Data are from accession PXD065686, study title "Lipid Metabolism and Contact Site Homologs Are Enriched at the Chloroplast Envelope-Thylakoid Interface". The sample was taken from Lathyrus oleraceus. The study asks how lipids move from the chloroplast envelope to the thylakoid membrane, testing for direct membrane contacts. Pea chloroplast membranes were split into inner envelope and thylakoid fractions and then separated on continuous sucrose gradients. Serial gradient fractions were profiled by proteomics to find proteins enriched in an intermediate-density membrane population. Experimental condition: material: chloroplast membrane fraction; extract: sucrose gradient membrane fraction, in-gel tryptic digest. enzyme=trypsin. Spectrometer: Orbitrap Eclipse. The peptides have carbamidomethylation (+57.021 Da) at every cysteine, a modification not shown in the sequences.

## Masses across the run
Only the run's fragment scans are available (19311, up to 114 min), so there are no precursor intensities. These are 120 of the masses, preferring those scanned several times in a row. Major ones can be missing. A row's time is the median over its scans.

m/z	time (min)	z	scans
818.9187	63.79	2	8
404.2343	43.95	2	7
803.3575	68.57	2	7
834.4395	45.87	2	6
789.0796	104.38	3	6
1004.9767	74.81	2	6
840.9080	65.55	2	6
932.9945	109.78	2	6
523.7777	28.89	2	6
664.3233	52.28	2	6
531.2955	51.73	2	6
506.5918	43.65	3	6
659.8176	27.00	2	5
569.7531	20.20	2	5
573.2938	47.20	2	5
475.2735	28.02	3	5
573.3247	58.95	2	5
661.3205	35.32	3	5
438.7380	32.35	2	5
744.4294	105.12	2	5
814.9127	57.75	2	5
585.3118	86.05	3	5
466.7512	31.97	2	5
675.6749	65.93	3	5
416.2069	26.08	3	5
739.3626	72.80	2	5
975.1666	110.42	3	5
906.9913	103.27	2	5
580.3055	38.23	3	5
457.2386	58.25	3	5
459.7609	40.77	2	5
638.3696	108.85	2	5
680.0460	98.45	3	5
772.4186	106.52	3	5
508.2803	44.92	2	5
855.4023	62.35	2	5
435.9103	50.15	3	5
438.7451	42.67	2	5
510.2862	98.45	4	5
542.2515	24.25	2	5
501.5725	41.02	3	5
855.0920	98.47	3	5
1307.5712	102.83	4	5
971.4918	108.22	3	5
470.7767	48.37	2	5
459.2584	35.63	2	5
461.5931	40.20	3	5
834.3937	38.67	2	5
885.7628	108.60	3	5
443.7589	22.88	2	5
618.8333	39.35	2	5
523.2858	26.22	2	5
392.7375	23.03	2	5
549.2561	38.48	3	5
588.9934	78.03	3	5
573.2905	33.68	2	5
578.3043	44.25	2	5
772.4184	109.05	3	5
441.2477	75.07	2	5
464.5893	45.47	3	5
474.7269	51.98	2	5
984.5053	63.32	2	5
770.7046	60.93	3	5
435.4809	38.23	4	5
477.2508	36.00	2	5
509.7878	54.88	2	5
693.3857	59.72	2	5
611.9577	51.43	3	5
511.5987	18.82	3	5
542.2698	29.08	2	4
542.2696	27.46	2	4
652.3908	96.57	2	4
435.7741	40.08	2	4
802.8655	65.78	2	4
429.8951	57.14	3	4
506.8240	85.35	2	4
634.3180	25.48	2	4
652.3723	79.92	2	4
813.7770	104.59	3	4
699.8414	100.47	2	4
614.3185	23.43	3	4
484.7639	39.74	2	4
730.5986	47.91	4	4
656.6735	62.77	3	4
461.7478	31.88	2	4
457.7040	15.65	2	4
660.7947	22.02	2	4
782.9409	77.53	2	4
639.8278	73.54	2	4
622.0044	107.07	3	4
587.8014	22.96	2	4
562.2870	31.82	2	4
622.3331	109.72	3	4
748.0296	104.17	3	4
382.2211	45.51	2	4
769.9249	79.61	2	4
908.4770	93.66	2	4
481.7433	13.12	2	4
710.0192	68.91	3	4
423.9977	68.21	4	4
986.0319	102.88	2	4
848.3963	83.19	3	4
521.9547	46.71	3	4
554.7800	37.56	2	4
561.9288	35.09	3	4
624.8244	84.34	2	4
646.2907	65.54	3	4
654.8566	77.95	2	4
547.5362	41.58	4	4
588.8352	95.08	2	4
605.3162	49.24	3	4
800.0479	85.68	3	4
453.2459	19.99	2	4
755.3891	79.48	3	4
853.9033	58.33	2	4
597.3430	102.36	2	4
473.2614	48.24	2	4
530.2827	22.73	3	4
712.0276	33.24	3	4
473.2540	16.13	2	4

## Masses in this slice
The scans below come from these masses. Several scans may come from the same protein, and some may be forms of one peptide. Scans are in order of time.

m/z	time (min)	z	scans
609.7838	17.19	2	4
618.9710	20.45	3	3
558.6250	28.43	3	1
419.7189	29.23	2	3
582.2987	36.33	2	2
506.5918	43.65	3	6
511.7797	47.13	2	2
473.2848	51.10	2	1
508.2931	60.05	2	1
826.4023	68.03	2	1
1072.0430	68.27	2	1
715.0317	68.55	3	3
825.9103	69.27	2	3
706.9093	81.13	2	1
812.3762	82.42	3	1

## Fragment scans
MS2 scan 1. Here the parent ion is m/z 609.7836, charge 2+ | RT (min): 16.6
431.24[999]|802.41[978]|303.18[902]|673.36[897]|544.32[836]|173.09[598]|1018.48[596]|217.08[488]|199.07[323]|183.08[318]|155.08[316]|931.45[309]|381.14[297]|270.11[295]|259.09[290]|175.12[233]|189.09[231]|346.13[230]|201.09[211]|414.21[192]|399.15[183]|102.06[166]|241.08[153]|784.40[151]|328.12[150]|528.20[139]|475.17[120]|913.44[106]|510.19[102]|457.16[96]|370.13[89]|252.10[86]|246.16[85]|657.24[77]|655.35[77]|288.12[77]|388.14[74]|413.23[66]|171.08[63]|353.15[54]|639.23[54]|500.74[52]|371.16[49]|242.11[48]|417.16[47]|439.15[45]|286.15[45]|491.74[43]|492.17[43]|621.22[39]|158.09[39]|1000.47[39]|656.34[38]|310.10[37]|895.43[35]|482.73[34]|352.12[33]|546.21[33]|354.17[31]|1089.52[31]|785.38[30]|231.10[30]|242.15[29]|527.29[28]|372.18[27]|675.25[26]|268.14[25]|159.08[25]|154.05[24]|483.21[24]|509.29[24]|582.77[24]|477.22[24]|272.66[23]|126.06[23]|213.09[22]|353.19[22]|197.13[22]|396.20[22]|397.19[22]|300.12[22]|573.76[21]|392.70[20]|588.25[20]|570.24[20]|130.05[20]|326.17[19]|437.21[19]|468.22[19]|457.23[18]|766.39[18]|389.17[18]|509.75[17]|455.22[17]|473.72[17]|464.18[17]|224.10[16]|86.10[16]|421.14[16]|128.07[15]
Ions assigned: 86.10 Imm-L/I, 102.06 a1+, 158.09 y1-NH3+, 159.08 int AS, 173.09 a2+, 175.12 y1+, 183.08 b2-H2O+, 189.09 int SE-CO, 199.07 int SE-H2O, 201.09 b2+, 217.08 int SE, 231.10 int EE-CO, 241.08 int EE-H2O, 242.15 int IQ, 246.16 y2+, 259.09 int EE, 270.11 b3-H2O+, 272.66 y5++, 286.15 y3-NH3+, 288.12 b3+, 303.18 y3+, 328.12 int SEE-H2O, 346.13 int SEE, 370.13 int EEE-H2O, 372.18 int EEI, 388.14 int EEE, 389.17 a4+, 392.70 y7-H2O++, 399.15 b4-H2O+, 413.23 y4-H2O+, 414.21 y4-NH3+, 417.16 b4+, 431.24 y4+, 457.23 y8-H2O++, 475.17 int SEEE, 500.74 y9-H2O++, 509.75 y9++, 527.29 y5-NH3+, 528.20 b5-H2O+, 544.32 y5+, 546.21 b5+, 655.35 y6-H2O+, 656.34 y6-NH3+, 657.24 b6-H2O+, 673.36 y6+, 675.25 b6+, 784.40 y7-H2O+, 785.38 y7-NH3+, 802.41 y7+, 913.44 y8-H2O+, 931.45 y8+, 1000.47 y9-H2O+, 1018.48 y9+, 1089.52 y10+
Peptide: EASEEEIQGAR (almost certain)

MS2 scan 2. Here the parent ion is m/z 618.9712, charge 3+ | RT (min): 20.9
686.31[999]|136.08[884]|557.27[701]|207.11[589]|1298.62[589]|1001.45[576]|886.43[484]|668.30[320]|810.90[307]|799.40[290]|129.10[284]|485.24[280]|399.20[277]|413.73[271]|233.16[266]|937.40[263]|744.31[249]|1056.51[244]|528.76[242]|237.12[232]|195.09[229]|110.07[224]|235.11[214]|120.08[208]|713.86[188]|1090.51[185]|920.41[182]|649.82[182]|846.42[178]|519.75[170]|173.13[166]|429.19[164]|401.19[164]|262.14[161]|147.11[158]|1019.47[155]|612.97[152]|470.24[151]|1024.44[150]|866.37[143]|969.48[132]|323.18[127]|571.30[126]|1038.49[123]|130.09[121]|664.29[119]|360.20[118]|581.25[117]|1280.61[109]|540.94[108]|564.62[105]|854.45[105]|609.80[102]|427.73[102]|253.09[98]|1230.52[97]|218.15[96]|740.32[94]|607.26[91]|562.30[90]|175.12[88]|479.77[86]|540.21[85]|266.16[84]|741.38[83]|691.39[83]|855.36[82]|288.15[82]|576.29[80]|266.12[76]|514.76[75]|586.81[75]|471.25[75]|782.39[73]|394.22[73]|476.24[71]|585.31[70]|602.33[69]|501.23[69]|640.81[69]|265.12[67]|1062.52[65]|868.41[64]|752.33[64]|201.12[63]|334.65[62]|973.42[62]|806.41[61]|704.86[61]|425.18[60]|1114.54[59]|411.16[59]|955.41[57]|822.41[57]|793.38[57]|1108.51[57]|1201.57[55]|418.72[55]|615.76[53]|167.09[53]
Ions assigned: 110.07 Imm-H, 129.10 y1-H2O+, 130.09 y1-NH3+, 136.08 Imm-Y, 147.11 y1+, 167.09 int GH-CO, 173.13 int SI-CO, 195.09 int GH, 201.12 int SI, 207.11 a2+, 235.11 b2+, 253.09 int HD, 262.14 y2+, 266.12 int AGH, 266.16 int HK, 323.18 int GHK, 334.65 y6-H2O++, 394.22 int AGHK, 399.20 y3+, 401.19 a4+, 411.16 int SAHD, 418.72 b8-H2O++, 425.18 int ESAH, 427.73 b8++, 429.19 b4+, 470.24 y4+, 476.24 b9-H2O++, 485.24 b9++, 501.23 y9++, 519.75 b10-H2O++, 528.76 b10++, 540.94 y15+++, 564.62 y16+++, 576.29 b11-H2O++, 585.31 b11++, 612.97 precursor-H2O+++, 649.82 b12++, 668.30 y6-H2O+, 686.31 y6+, 704.86 y13-H2O++, 713.86 y13++, 782.39 y14++, 799.40 y7+, 810.90 y15++, 846.42 y16++, 854.45 b8+, 868.41 y8-H2O+, 886.43 y8+, 969.48 b9+, 1001.45 y9+, 1038.49 b10-H2O+, 1056.51 b10+, 1114.54 y10+, 1201.57 y11+
Peptide: YAGHKPSIDSIESAHDK (almost certain)

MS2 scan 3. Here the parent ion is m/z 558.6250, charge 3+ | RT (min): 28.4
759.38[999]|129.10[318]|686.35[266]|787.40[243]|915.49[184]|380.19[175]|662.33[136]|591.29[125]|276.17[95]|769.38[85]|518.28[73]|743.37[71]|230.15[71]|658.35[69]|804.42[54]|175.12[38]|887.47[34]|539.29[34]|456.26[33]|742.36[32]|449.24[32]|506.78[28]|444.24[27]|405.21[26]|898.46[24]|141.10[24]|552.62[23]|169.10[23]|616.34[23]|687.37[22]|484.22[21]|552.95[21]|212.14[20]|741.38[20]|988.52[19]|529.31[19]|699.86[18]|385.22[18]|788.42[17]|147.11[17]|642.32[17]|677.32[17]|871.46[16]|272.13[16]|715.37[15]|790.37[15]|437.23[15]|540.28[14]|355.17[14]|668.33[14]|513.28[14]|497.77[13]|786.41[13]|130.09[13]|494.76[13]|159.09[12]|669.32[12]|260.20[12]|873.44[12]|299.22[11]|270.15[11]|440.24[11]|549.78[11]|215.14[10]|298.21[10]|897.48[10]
Ions assigned: 141.10 int PA-CO, 159.09 Imm-W, 169.10 int PA, 175.12 y1+, 212.14 int TK-H2O, 230.15 int TK, 270.15 b5-H2O++, 272.13 b2+, 276.17 y2+, 355.17 int PAW, 380.19 y6++, 385.22 b3+, 405.21 y3+, 444.24 y7++, 449.24 b8-H2O++, 456.26 b4+, 484.22 int PAWE, 494.76 y8++, 497.77 b9-H2O++, 506.78 b9++, 539.29 b5-H2O+, 540.28 b5-NH3+, 552.62 precursor-H2O+++, 552.95 precursor-NH3+++, 591.29 y4+, 658.35 a6+, 662.33 y5+, 668.33 b6-H2O+, 669.32 b6-NH3+, 686.35 b6+, 699.86 b12++, 742.36 y6-NH3+, 759.38 y6+, 769.38 b7-H2O+, 787.40 b7+, 887.47 y7+, 897.48 b8-H2O+, 898.46 b8-NH3+, 915.49 b8+, 988.52 y8+
Peptide: RDIATETKPAWETR (almost certain)

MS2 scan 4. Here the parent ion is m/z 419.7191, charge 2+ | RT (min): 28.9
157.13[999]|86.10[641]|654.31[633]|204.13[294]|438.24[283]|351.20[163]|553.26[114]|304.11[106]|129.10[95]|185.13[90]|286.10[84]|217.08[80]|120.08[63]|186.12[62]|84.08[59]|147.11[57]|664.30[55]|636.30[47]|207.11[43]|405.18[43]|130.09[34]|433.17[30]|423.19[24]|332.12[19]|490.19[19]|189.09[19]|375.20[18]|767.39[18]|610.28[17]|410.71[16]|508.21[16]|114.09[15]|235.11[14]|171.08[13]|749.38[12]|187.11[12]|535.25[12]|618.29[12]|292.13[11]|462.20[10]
Ions assigned: 84.08 Imm-K-NH3, 86.10 Imm-L/I, 120.08 Imm-F, 129.10 y1-H2O+, 130.09 y1-NH3+, 147.11 y1+, 157.13 a2+, 185.13 b2+, 186.12 y2-H2O+, 187.11 y2-NH3+, 189.09 int TD-CO, 204.13 y2+, 207.11 int SF-CO, 217.08 int TD, 235.11 int SF, 286.10 int TDS-H2O, 292.13 int SFG, 304.11 int TDS, 351.20 y3+, 375.20 y7-H2O++, 410.71 precursor-H2O++, 438.24 y4+, 535.25 y5-H2O+, 553.26 y5+, 636.30 y6-H2O+, 654.31 y6+, 749.38 y7-H2O+, 767.39 y7+
Peptide: AITDSFGK (almost certain)

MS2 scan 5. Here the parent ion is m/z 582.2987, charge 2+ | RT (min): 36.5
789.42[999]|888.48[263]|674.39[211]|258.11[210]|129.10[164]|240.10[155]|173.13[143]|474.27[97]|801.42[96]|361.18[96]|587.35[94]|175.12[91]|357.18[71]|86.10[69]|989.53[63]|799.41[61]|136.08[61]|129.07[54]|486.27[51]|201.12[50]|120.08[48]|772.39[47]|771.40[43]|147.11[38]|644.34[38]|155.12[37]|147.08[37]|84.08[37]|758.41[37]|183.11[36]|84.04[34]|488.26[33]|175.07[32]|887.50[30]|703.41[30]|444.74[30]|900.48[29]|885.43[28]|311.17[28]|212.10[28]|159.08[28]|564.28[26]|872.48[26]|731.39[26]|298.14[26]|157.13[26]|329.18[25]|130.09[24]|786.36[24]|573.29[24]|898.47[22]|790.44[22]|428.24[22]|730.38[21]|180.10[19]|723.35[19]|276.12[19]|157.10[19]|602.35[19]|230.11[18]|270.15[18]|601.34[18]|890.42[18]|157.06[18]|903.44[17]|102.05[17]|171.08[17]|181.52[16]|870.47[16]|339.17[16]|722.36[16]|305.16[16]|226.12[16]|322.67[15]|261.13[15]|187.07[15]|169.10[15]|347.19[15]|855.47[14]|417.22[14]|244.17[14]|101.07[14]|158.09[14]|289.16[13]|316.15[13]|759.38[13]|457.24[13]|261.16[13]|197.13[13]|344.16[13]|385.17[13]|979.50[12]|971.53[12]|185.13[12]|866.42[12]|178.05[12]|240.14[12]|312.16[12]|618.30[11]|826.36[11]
Ions assigned: 84.04 Imm-E-H2O, 86.10 Imm-L/I, 102.05 Imm-E, 147.08 a2+, 157.06 b2-H2O+, 158.09 y1-NH3+, 159.08 int GE-CO, 173.13 int TV-CO, 175.07 b2+, 175.12 y1+, 183.11 int TV-H2O, 187.07 int GE, 201.12 int TV, 258.11 b3-H2O+, 276.12 b3+, 298.14 int TVN[Deamidated]-H2O, 316.15 int TVN[Deamidated], 329.18 y6-NH3++, 344.16 y3-NH3+, 357.18 b4-H2O+, 361.18 y3+, 444.74 y8++, 457.24 y4-NH3+, 474.27 y4+, 486.27 y9-H2O++, 587.35 y5+, 674.39 y6+, 771.40 y7-H2O+, 772.39 y7-NH3+, 789.42 y7+, 870.47 y8-H2O+, 888.48 y8+, 971.53 y9-H2O+, 989.53 y9+
Peptide: SSTVN[Deamidated]SIIGER (almost certain)

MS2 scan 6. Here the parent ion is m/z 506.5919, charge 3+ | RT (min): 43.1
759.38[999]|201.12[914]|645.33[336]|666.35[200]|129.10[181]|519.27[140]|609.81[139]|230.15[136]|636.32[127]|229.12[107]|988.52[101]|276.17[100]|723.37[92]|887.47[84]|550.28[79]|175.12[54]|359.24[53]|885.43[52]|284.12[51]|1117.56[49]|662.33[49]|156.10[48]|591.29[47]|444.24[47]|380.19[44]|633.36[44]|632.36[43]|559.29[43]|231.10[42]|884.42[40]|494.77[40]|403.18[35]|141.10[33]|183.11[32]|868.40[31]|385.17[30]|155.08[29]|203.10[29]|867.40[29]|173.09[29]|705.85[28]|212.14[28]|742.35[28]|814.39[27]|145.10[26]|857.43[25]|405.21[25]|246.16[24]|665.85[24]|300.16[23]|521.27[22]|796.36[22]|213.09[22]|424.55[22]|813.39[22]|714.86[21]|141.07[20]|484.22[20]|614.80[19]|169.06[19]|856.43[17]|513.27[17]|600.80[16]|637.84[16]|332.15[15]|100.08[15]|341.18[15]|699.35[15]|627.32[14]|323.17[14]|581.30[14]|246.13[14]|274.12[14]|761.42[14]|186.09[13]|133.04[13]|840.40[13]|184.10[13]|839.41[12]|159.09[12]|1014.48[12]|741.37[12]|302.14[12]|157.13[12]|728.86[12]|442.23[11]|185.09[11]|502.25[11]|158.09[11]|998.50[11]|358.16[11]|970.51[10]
Relative to scan 3, this peptide measures about 156.10 Da lighter. The peaks in common include scan 3's y2+, y3+, y4+, y5+, y7+, y7++, y8+ and y8++. Shifted by that mass: scan 3's b3+ to 229.12 (b2+ here), b4+ to 300.16 (b3+ here).
Ions assigned: 145.10 int AT-CO, 155.08 int AT-H2O, 158.09 y1-NH3+, 159.09 Imm-W, 173.09 int AT, 175.12 y1+, 201.12 a2+, 203.10 int TE-CO, 212.14 int TK-H2O, 213.09 int TE-H2O, 229.12 b2+, 230.15 int TK, 231.10 int TE, 276.17 y2+, 284.12 int ATE-H2O, 300.16 b3+, 302.14 int ATE, 332.15 int TET, 403.18 int ATET, 405.21 y3+, 444.24 y7++, 484.22 int PAWE, 494.77 y8++, 550.28 y9-H2O++, 559.29 y9++, 591.29 y4+, 600.80 y10-H2O++, 609.81 y10++, 636.32 y11-H2O++, 645.33 y11++, 662.33 y5+, 887.47 y7+, 970.51 y8-H2O+, 988.52 y8+, 1117.56 y9+
Peptide: DIATETKPAWETR (almost certain)
Another precursor seems to contribute: ANGLRDEGALCLAR, charge 3, m/z 505.93; its peaks: 186.09 b2+, 246.16 y2+, 359.24 y3+, 519.27 y4+, 627.32 b6+, 632.36 y5+, 813.39 b8+, 884.42 b9+

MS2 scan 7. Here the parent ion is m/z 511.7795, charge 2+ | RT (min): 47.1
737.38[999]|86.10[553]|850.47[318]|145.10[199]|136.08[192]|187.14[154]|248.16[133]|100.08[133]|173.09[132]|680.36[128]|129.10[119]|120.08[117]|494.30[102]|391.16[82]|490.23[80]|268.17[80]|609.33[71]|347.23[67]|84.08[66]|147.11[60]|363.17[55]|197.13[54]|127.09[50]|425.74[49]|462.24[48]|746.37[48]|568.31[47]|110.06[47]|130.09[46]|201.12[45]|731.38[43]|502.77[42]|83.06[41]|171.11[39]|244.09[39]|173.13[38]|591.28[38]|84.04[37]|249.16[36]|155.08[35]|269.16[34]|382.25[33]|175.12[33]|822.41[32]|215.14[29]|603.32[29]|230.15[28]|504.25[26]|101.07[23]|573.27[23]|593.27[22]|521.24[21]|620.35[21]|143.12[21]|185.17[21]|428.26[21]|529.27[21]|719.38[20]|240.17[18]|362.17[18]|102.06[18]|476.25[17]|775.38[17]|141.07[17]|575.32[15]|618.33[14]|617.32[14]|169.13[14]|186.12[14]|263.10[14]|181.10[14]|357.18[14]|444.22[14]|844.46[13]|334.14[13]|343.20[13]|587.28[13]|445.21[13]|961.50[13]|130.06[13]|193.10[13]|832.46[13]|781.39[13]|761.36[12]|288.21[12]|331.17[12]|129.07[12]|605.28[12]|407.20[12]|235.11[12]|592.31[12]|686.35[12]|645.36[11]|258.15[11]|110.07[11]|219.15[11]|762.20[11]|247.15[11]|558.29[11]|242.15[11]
Ions assigned: 84.08 Imm-K-NH3, 86.10 Imm-L/I, 101.07 int GA-CO, 120.08 Imm-F, 129.07 int GA, 129.10 y1-H2O+, 130.09 y1-NH3+, 143.12 int IG-CO, 145.10 a2+, 147.11 y1+, 155.08 b2-H2O+, 171.11 int IG, 173.09 b2+, 173.13 int VT-CO, 187.14 int TI-CO, 197.13 int TI-H2O, 201.12 int VT, 215.14 int TI, 219.15 int FV-CO, 230.15 y2-H2O+, 235.11 int DF-CO, 242.15 int IGA, 244.09 int GAD, 247.15 int FV, 248.16 y2+, 263.10 int DF, 268.17 b3-H2O+, 334.14 int ADF, 343.20 b4+, 347.23 y3+, 357.18 int IGAD, 362.17 int DFV, 391.16 int GADF, 425.74 y8++, 494.30 y4+, 502.77 precursor-H2O++, 609.33 y5+, 680.36 y6+, 719.38 y7-H2O+, 737.38 y7+, 832.46 y8-H2O+, 850.47 y8+
Peptide: ATIGADFVTK (almost certain)

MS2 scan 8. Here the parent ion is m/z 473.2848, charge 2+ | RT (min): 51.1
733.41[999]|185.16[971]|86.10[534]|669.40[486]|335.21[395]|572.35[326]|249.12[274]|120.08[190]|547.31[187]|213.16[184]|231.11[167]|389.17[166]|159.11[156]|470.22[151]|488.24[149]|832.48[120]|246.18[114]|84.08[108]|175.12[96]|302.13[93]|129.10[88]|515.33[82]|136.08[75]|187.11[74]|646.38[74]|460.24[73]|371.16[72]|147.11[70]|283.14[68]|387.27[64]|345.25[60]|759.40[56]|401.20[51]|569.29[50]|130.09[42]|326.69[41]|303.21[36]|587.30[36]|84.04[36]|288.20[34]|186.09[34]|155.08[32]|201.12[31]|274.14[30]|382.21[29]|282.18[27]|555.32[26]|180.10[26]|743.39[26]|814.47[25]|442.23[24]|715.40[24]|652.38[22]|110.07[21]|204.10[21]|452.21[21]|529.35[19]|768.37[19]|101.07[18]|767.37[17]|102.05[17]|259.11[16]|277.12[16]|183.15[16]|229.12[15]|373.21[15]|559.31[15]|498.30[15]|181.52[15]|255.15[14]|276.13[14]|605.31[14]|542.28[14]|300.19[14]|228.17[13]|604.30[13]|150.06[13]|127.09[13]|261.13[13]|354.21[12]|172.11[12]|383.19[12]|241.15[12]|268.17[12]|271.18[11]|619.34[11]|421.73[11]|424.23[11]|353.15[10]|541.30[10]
Ions assigned: 84.08 Imm-K-NH3, 86.10 Imm-L/I, 129.10 y1-H2O+, 130.09 y1-NH3+, 147.11 y1+, 159.11 int VS-CO, 185.16 a2+, 187.11 int VS, 213.16 b2+, 228.17 y2-H2O+, 246.18 y2+, 274.14 int SVS, 282.18 b3-H2O+, 300.19 b3+, 302.13 int VSD, 345.25 y3+, 373.21 int VSVS, 389.17 int SVSD, 401.20 int VSDV, 547.31 y5+, 646.38 y6+, 715.40 y7-H2O+, 733.41 y7+, 814.47 y8-H2O+, 832.48 y8+
Peptide: LVSVSDVVK (almost certain)
Another precursor seems to contribute: EFPGQVLR, charge 2, m/z 473.26; its peaks: 175.12 y1+, 277.12 b2+, 288.20 y2+, 387.27 y3+, 515.33 y4+, 572.35 y5+, 669.40 y6+

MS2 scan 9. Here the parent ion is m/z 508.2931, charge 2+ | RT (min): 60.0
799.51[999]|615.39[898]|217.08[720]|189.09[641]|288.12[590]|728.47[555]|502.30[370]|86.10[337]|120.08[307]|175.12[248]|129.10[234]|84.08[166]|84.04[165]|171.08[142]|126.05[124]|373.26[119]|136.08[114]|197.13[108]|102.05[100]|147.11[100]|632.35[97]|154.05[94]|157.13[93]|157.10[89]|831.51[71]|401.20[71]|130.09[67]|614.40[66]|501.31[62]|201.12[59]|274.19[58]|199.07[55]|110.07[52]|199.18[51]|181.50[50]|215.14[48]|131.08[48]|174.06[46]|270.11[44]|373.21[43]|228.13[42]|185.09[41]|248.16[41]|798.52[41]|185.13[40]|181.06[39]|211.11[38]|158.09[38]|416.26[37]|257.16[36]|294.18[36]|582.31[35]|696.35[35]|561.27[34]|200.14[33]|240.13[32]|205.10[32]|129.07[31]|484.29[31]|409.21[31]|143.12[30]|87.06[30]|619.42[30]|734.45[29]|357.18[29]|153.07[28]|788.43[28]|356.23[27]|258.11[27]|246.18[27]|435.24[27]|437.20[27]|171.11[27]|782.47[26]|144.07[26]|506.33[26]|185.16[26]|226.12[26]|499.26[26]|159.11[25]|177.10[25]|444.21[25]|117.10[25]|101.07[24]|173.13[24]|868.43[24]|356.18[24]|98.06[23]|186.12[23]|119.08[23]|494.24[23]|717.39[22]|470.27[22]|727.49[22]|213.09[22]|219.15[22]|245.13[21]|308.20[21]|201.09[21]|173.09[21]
Ions assigned: 84.04 Imm-E-H2O, 86.10 Imm-L/I, 102.05 Imm-E, 157.13 int AL-CO, 158.09 y1-NH3+, 175.12 y1+, 185.13 int AL, 189.09 a2+, 199.07 b2-H2O+, 217.08 b2+, 257.16 y2-NH3+, 270.11 b3-H2O+, 274.19 y2+, 288.12 b3+, 308.20 y5++, 356.23 y3-NH3+, 373.21 a4+, 373.26 y3+, 401.20 b4+, 484.29 y4-H2O+, 502.30 y4+, 615.39 y5+, 728.47 y6+, 782.47 y7-NH3+, 799.51 y7+
Peptide: SEALLQ[Deamidated]VVR (almost certain)

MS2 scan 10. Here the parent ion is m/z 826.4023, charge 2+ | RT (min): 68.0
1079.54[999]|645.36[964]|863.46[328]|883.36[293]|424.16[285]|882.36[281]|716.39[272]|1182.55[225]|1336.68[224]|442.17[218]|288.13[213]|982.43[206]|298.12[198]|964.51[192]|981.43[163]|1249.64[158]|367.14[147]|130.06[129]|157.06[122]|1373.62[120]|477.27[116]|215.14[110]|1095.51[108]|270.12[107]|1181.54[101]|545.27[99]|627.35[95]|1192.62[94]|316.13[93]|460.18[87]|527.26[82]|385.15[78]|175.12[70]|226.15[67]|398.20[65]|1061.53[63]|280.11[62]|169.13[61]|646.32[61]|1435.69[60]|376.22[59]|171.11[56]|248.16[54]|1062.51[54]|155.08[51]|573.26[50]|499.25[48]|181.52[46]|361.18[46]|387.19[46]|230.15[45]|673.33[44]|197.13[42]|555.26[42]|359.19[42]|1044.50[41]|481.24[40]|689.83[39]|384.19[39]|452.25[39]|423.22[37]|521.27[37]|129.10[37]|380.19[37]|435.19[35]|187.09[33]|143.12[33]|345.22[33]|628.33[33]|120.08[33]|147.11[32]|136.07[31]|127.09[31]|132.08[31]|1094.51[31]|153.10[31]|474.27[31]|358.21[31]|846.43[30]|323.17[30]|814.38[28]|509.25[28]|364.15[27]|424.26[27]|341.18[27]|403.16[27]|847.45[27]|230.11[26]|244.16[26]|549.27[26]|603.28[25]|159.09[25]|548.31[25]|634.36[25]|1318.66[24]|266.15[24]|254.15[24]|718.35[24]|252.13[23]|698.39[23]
Ions assigned: 120.08 Imm-F, 129.10 y1-H2O+, 143.12 int GI-CO, 147.11 y1+, 159.09 Imm-W, 171.11 int GI, 230.11 int TQ, 230.15 y2-H2O+, 248.16 y2+, 288.13 a2+, 298.12 b2-H2O+, 316.13 b2+, 341.18 int APAT, 358.21 y3-H2O+, 359.19 y3-NH3+, 364.15 int N[Deamidated]TF, 376.22 y3+, 385.15 b3-H2O+, 387.19 int GIN[Deamidated]T, 398.20 int PATQ, 403.16 b3+, 435.19 int N[Deamidated]TFA, 442.17 b4-H2O+, 460.18 b4+, 477.27 y4+, 499.25 int PATQT, 545.27 a5+, 548.31 y5+, 555.26 b5-H2O+, 573.26 b5+, 627.35 y6-H2O+, 628.33 y6-NH3+, 645.36 y6+, 698.39 y7-H2O+, 716.39 y7+, 863.46 y8+, 964.51 y9+, 1061.53 y10-H2O+, 1062.51 y10-NH3+, 1079.54 y10+, 1192.62 y11+, 1249.64 y12+, 1318.66 y13-H2O+, 1336.68 y13+
Peptide: EWSGIN[Deamidated]TFAPATQTK (almost certain)

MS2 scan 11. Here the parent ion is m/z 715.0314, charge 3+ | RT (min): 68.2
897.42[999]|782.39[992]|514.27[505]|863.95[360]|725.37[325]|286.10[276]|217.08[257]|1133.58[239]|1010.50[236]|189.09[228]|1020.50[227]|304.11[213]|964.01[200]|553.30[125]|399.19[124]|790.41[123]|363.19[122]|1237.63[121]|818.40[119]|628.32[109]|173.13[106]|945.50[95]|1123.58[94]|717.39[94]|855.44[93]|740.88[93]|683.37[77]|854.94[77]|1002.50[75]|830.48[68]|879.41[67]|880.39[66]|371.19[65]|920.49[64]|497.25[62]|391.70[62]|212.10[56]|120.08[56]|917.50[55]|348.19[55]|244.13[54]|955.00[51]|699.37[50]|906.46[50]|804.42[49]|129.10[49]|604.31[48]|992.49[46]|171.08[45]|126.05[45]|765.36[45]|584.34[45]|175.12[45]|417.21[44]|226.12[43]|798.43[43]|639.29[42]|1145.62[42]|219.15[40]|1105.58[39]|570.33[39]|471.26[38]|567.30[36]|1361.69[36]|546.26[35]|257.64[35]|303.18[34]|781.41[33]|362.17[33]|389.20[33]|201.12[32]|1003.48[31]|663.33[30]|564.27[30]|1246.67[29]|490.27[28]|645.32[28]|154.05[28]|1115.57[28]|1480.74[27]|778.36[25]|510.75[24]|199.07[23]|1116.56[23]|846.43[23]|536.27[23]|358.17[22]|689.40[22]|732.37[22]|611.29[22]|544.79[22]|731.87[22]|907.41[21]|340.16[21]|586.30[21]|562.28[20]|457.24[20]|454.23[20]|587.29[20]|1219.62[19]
Ions assigned: 120.08 Imm-F, 173.13 int SI-CO, 175.12 y1+, 189.09 a2+, 199.07 b2-H2O+, 201.12 int SI, 212.10 int PN, 217.08 b2+, 244.13 int DK, 257.64 y4++, 286.10 b3-H2O+, 303.18 y2+, 304.11 b3+, 340.16 int PNQ, 348.19 int SIF, 358.17 int DKN, 362.17 int FVD, 363.19 y6++, 391.70 y7++, 399.19 b4-H2O+, 457.24 int VDKN, 471.26 int DKNL, 490.27 int FVDK, 497.25 y4-NH3+, 510.75 b9++, 514.27 y4+, 536.27 a5+, 546.26 b5-H2O+, 564.27 b5+, 567.30 b10++, 611.29 y5-NH3+, 628.32 y5+, 645.32 b6-H2O+, 663.33 b6+, 683.37 y12++, 725.37 y6+, 731.87 y13-H2O++, 732.37 y13-NH3++, 740.88 y13++, 765.36 y7-NH3+, 778.36 b7+, 781.41 y14-H2O++, 782.39 y7+, 790.41 y14++, 879.41 y8-H2O+, 880.39 y8-NH3+, 897.42 y8+, 906.46 b8+, 920.49 y16++, 955.00 y17-H2O++, 964.01 y17++, 992.49 y9-H2O+, 1002.50 b9-H2O+, 1003.48 b9-NH3+, 1010.50 y9+, 1020.50 b9+, 1105.58 y10-H2O+, 1115.57 b10-H2O+, 1116.56 b10-NH3+, 1123.58 y10+, 1133.58 b10+, 1219.62 y11-H2O+, 1237.63 y11+, 1246.67 b11+, 1361.69 b12+, 1480.74 y13+
Peptide: SESIFVDKNLIDGPNPNQR (almost certain)

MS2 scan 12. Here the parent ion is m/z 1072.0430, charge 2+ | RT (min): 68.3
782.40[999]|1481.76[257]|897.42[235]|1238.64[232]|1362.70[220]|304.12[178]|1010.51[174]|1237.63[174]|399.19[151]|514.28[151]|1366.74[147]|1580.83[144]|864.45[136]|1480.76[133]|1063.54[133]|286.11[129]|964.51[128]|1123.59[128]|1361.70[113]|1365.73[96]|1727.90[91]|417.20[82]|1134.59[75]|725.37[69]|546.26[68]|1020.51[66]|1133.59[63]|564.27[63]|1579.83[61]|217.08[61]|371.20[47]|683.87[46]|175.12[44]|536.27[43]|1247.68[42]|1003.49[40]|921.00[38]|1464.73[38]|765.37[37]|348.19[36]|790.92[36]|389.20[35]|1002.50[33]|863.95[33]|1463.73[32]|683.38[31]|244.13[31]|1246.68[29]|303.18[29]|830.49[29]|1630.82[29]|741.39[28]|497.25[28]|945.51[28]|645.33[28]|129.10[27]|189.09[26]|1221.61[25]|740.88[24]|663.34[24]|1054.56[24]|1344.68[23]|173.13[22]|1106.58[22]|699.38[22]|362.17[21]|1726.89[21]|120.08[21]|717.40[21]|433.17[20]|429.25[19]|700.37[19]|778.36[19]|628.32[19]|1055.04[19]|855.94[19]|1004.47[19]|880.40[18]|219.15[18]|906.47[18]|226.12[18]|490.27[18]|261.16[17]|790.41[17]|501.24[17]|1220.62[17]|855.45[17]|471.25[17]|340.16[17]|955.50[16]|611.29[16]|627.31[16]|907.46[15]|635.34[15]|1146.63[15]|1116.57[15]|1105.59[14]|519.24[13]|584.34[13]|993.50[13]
Same neutral mass as scan 11, in a different charge state and at about the same time. The peaks in common include that scan's y8+, y9+, y10+, y11+, y12++, y13+, y13++ and y14++.
Ions assigned: 120.08 Imm-F, 175.12 y1+, 189.09 a2+, 217.08 b2+, 244.13 int DK, 261.16 int IF, 286.11 b3-H2O+, 303.18 y2+, 304.12 b3+, 348.19 int SIF, 362.17 int FVD, 389.20 a4+, 399.19 b4-H2O+, 417.20 b4+, 490.27 int FVDK, 497.25 y4-NH3+, 514.28 y4+, 536.27 a5+, 546.26 b5-H2O+, 564.27 b5+, 611.29 y5-NH3+, 628.32 y5+, 635.34 a6+, 645.33 b6-H2O+, 663.34 b6+, 683.38 y12++, 683.87 y12++ iso1, 725.37 y6+, 740.88 y13++, 741.39 y13++ iso1, 765.37 y7-NH3+, 778.36 b7+, 782.40 y7+, 790.41 y14++, 880.40 y8-NH3+, 897.42 y8+, 906.47 b8+, 955.50 y17-NH3++, 1002.50 b9-H2O+, 1003.49 b9-NH3+, 1010.51 y9+, 1020.51 b9+, 1063.54 precursor-NH3++, 1105.59 y10-H2O+, 1116.57 b10-NH3+, 1123.59 y10+, 1133.59 b10+, 1134.59 b10+ iso1, 1220.62 y11-NH3+, 1221.61 y11-NH3+ iso1, 1237.63 y11+, 1238.64 y11+ iso1, 1246.68 b11+, 1247.68 b11+ iso1, 1344.68 b12-NH3+, 1361.70 b12+, 1365.73 y12+, 1366.74 y12+ iso1, 1463.73 y13-NH3+, 1464.73 y13-NH3+ iso1, 1480.76 y13+, 1579.83 y14+, 1726.89 b16+
Peptide: SESIFVDKNLIDGPNPNQR (almost certain)

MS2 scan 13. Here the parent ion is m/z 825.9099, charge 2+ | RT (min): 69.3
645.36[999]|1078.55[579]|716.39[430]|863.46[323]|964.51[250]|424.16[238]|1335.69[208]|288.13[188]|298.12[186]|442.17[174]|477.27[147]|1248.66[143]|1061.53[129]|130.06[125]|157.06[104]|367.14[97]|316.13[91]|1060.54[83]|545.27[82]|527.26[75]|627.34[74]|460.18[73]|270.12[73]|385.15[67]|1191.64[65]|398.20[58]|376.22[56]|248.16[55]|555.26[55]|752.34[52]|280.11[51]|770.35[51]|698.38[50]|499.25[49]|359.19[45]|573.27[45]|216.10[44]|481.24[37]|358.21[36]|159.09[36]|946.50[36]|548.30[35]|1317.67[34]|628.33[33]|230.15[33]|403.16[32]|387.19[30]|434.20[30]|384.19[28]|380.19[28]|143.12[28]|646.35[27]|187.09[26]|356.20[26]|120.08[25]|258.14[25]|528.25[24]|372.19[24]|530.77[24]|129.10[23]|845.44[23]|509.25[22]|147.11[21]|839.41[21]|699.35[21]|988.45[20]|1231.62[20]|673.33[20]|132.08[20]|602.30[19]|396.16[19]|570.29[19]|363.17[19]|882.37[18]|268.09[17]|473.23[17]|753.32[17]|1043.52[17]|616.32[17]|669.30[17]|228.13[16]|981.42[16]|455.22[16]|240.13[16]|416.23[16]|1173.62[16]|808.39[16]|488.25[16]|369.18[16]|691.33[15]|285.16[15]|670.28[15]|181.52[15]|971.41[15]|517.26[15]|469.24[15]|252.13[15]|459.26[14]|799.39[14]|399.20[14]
Against scan 10, this peptide measures about 0.98 Da lighter. Recurring here: scan 10's y2+, y3+, y4+, y5+, y6+, y7+, y8+ and y9+. Shifted by that mass: that scan's y10+ to 1078.55, y11+ to 1191.64, y12+ to 1248.66, y13+ to 1335.69.
Ions assigned: 120.08 Imm-F, 129.10 y1-H2O+, 147.11 y1+, 159.09 Imm-W, 216.10 int NT, 228.13 int IN, 230.15 y2-H2O+, 240.13 int APA, 248.16 y2+, 258.14 int SGI, 285.16 int GIN, 288.13 a2+, 298.12 b2-H2O+, 316.13 b2+, 358.21 y3-H2O+, 359.19 y3-NH3+, 363.17 int NTF, 372.19 int SGIN, 376.22 y3+, 385.15 b3-H2O+, 398.20 int PATQ, 403.16 b3+, 434.20 int NTFA, 442.17 b4-H2O+, 459.26 y4-H2O+, 460.18 b4+, 477.27 y4+, 499.25 int PATQT, 530.77 y10-H2O++, 545.27 a5+, 548.30 y5+, 555.26 b5-H2O+, 573.27 b5+, 616.32 y12-NH3++, 627.34 y6-H2O+, 628.33 y6-NH3+, 645.36 y6+, 669.30 b6-H2O+, 670.28 b6-NH3+, 698.38 y7-H2O+, 716.39 y7+, 770.35 b7-H2O+, 845.44 y8-H2O+, 863.46 y8+, 946.50 y9-H2O+, 964.51 y9+, 988.45 b9-H2O+, 1060.54 y10-H2O+, 1061.53 y10-NH3+, 1078.55 y10+, 1173.62 y11-H2O+, 1191.64 y11+, 1231.62 y12-NH3+, 1248.66 y12+, 1317.67 y13-H2O+, 1335.69 y13+
Peptide: EWSGINTFAPATQTK (almost certain)

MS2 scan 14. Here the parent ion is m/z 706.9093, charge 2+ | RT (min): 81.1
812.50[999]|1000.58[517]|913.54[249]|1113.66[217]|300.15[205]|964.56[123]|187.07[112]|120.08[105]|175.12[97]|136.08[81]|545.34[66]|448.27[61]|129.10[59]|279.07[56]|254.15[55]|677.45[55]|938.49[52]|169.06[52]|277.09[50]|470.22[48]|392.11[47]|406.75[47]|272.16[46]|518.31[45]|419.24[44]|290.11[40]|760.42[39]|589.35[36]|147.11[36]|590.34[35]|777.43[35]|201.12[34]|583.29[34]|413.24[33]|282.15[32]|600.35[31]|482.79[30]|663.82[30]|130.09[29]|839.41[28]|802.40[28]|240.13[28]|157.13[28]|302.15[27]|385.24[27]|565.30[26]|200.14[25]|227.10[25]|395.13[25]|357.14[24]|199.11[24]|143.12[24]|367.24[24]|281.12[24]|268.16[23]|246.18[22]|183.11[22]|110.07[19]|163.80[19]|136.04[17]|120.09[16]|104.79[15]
Ions assigned: 169.06 b2-H2O+, 175.12 y1+, 183.11 int LS-H2O, 187.07 b2+, 199.11 int TP, 201.12 int LS, 268.16 int PAV, 272.16 a3+, 282.15 b3-H2O+, 300.15 b3+, 406.75 y8++, 413.24 b4+, 448.27 y9-H2O++, 545.34 y5+, 812.50 y8+, 913.54 y9+, 1000.58 y10+, 1113.66 y11+
Peptide: EGILSTPAVSAVIR (almost certain)

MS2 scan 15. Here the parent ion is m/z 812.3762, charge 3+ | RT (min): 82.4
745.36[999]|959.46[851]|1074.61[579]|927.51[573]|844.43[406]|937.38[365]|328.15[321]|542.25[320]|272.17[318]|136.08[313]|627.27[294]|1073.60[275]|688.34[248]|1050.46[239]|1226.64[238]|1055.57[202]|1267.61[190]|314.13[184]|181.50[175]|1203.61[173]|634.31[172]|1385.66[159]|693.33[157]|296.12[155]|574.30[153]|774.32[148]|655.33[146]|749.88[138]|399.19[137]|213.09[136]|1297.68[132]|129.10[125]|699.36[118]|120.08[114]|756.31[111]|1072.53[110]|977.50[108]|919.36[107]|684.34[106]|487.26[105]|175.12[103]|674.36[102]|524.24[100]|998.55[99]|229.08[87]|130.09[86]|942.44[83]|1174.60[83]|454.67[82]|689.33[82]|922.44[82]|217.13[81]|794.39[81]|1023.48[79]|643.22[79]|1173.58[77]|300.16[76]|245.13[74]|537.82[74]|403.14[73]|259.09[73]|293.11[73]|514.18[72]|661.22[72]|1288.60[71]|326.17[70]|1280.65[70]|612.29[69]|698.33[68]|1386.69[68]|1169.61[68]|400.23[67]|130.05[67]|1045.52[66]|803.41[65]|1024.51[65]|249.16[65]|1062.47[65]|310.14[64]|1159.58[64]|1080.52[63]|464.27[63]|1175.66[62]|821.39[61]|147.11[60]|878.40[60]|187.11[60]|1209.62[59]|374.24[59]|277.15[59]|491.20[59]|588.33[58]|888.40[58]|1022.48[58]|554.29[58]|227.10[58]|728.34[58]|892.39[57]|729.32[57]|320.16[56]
Ions assigned: 136.08 Imm-Y, 175.12 y1+, 213.09 int PD, 249.16 int LY-CO, 259.09 int EE, 272.17 y2+, 277.15 int LY, 296.12 int PDT-H2O, 314.13 int PDT, 326.17 int LPD, 400.23 y3+, 403.14 b4+, 487.26 y4+, 514.18 b5-H2O+, 542.25 int PDTID, 574.30 y5+, 643.22 b6-H2O+, 661.22 b6+, 684.34 y13-H2O++, 688.34 y6+, 693.33 y13++, 728.34 y7-NH3+, 745.36 y7+, 749.88 y14++, 756.31 b7-H2O+, 774.32 b7+, 844.43 y8+, 919.36 b8-H2O+, 937.38 b8+, 942.44 y9-NH3+, 959.46 y9+, 1050.46 b9+, 1072.53 y10+, 1173.58 y11+, 1288.60 y12+, 1385.66 y13+
Peptide: SGEEEELYLPDTIDVGNSSQPR (almost certain)

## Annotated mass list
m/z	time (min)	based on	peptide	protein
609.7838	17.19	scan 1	EASEEEIQGAR	Protein CHAPERONE-LIKE PROTEIN OF POR1, chloroplastic (A0A9D4XCA9)
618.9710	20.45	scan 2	YAGHKPSIDSIESAHDK	Protein CHAPERONE-LIKE PROTEIN OF POR1, chloroplastic (A0A9D4XCA9)
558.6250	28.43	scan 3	RDIATETKPAWETR	TOC34
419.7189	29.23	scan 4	AITDSFGK	TOC34
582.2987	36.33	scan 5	SSTVN[Deamidated]SIIGER	TOC34
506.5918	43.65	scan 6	DIATETKPAWETR	TOC34
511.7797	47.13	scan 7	ATIGADFVTK	a variant or close relative of Ras-related protein Rab7 (P31022)
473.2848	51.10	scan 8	LVSVSDVVK	PGMP
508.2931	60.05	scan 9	SEALLQ[Deamidated]VVR	TOC34
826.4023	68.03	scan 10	EWSGIN[Deamidated]TFAPATQTK	TOC34
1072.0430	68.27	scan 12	SESIFVDKNLIDGPNPNQR	TOC34
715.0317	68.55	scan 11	SESIFVDKNLIDGPNPNQR	TOC34
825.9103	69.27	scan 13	EWSGINTFAPATQTK	TOC34
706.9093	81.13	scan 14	EGILSTPAVSAVIR	PGMP
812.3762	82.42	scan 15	SGEEEELYLPDTIDVGNSSQPR	Ras-related protein Rab7 (P31022)

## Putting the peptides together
- Scans 1 and 2: 2 peptides of Protein CHAPERONE-LIKE PROTEIN OF POR1, chloroplastic (KIW84_042961, A0A9D4XCA9). These scans cover residues 102-112 and 119-135 of its 282 residues.
- Scans 3, 4, 5, 6, 9, 10, 11, 12 and 13: 7 peptides of Translocase of chloroplast 34 (TOC34, Q41009). These scans cover residues 10-24, 53-63, 144-151, 182-190, 247-265 and 291-304 of its 310 residues.
- Scans 7 and 15: 2 peptides of Ras-related protein Rab7 (P31022) or of its close relatives.
- Scans 8 and 14: 2 peptides of Phosphoglucomutase, chloroplastic (PGMP, Q9SM59). These scans cover residues 158-171 and 475-483 of its 626 residues.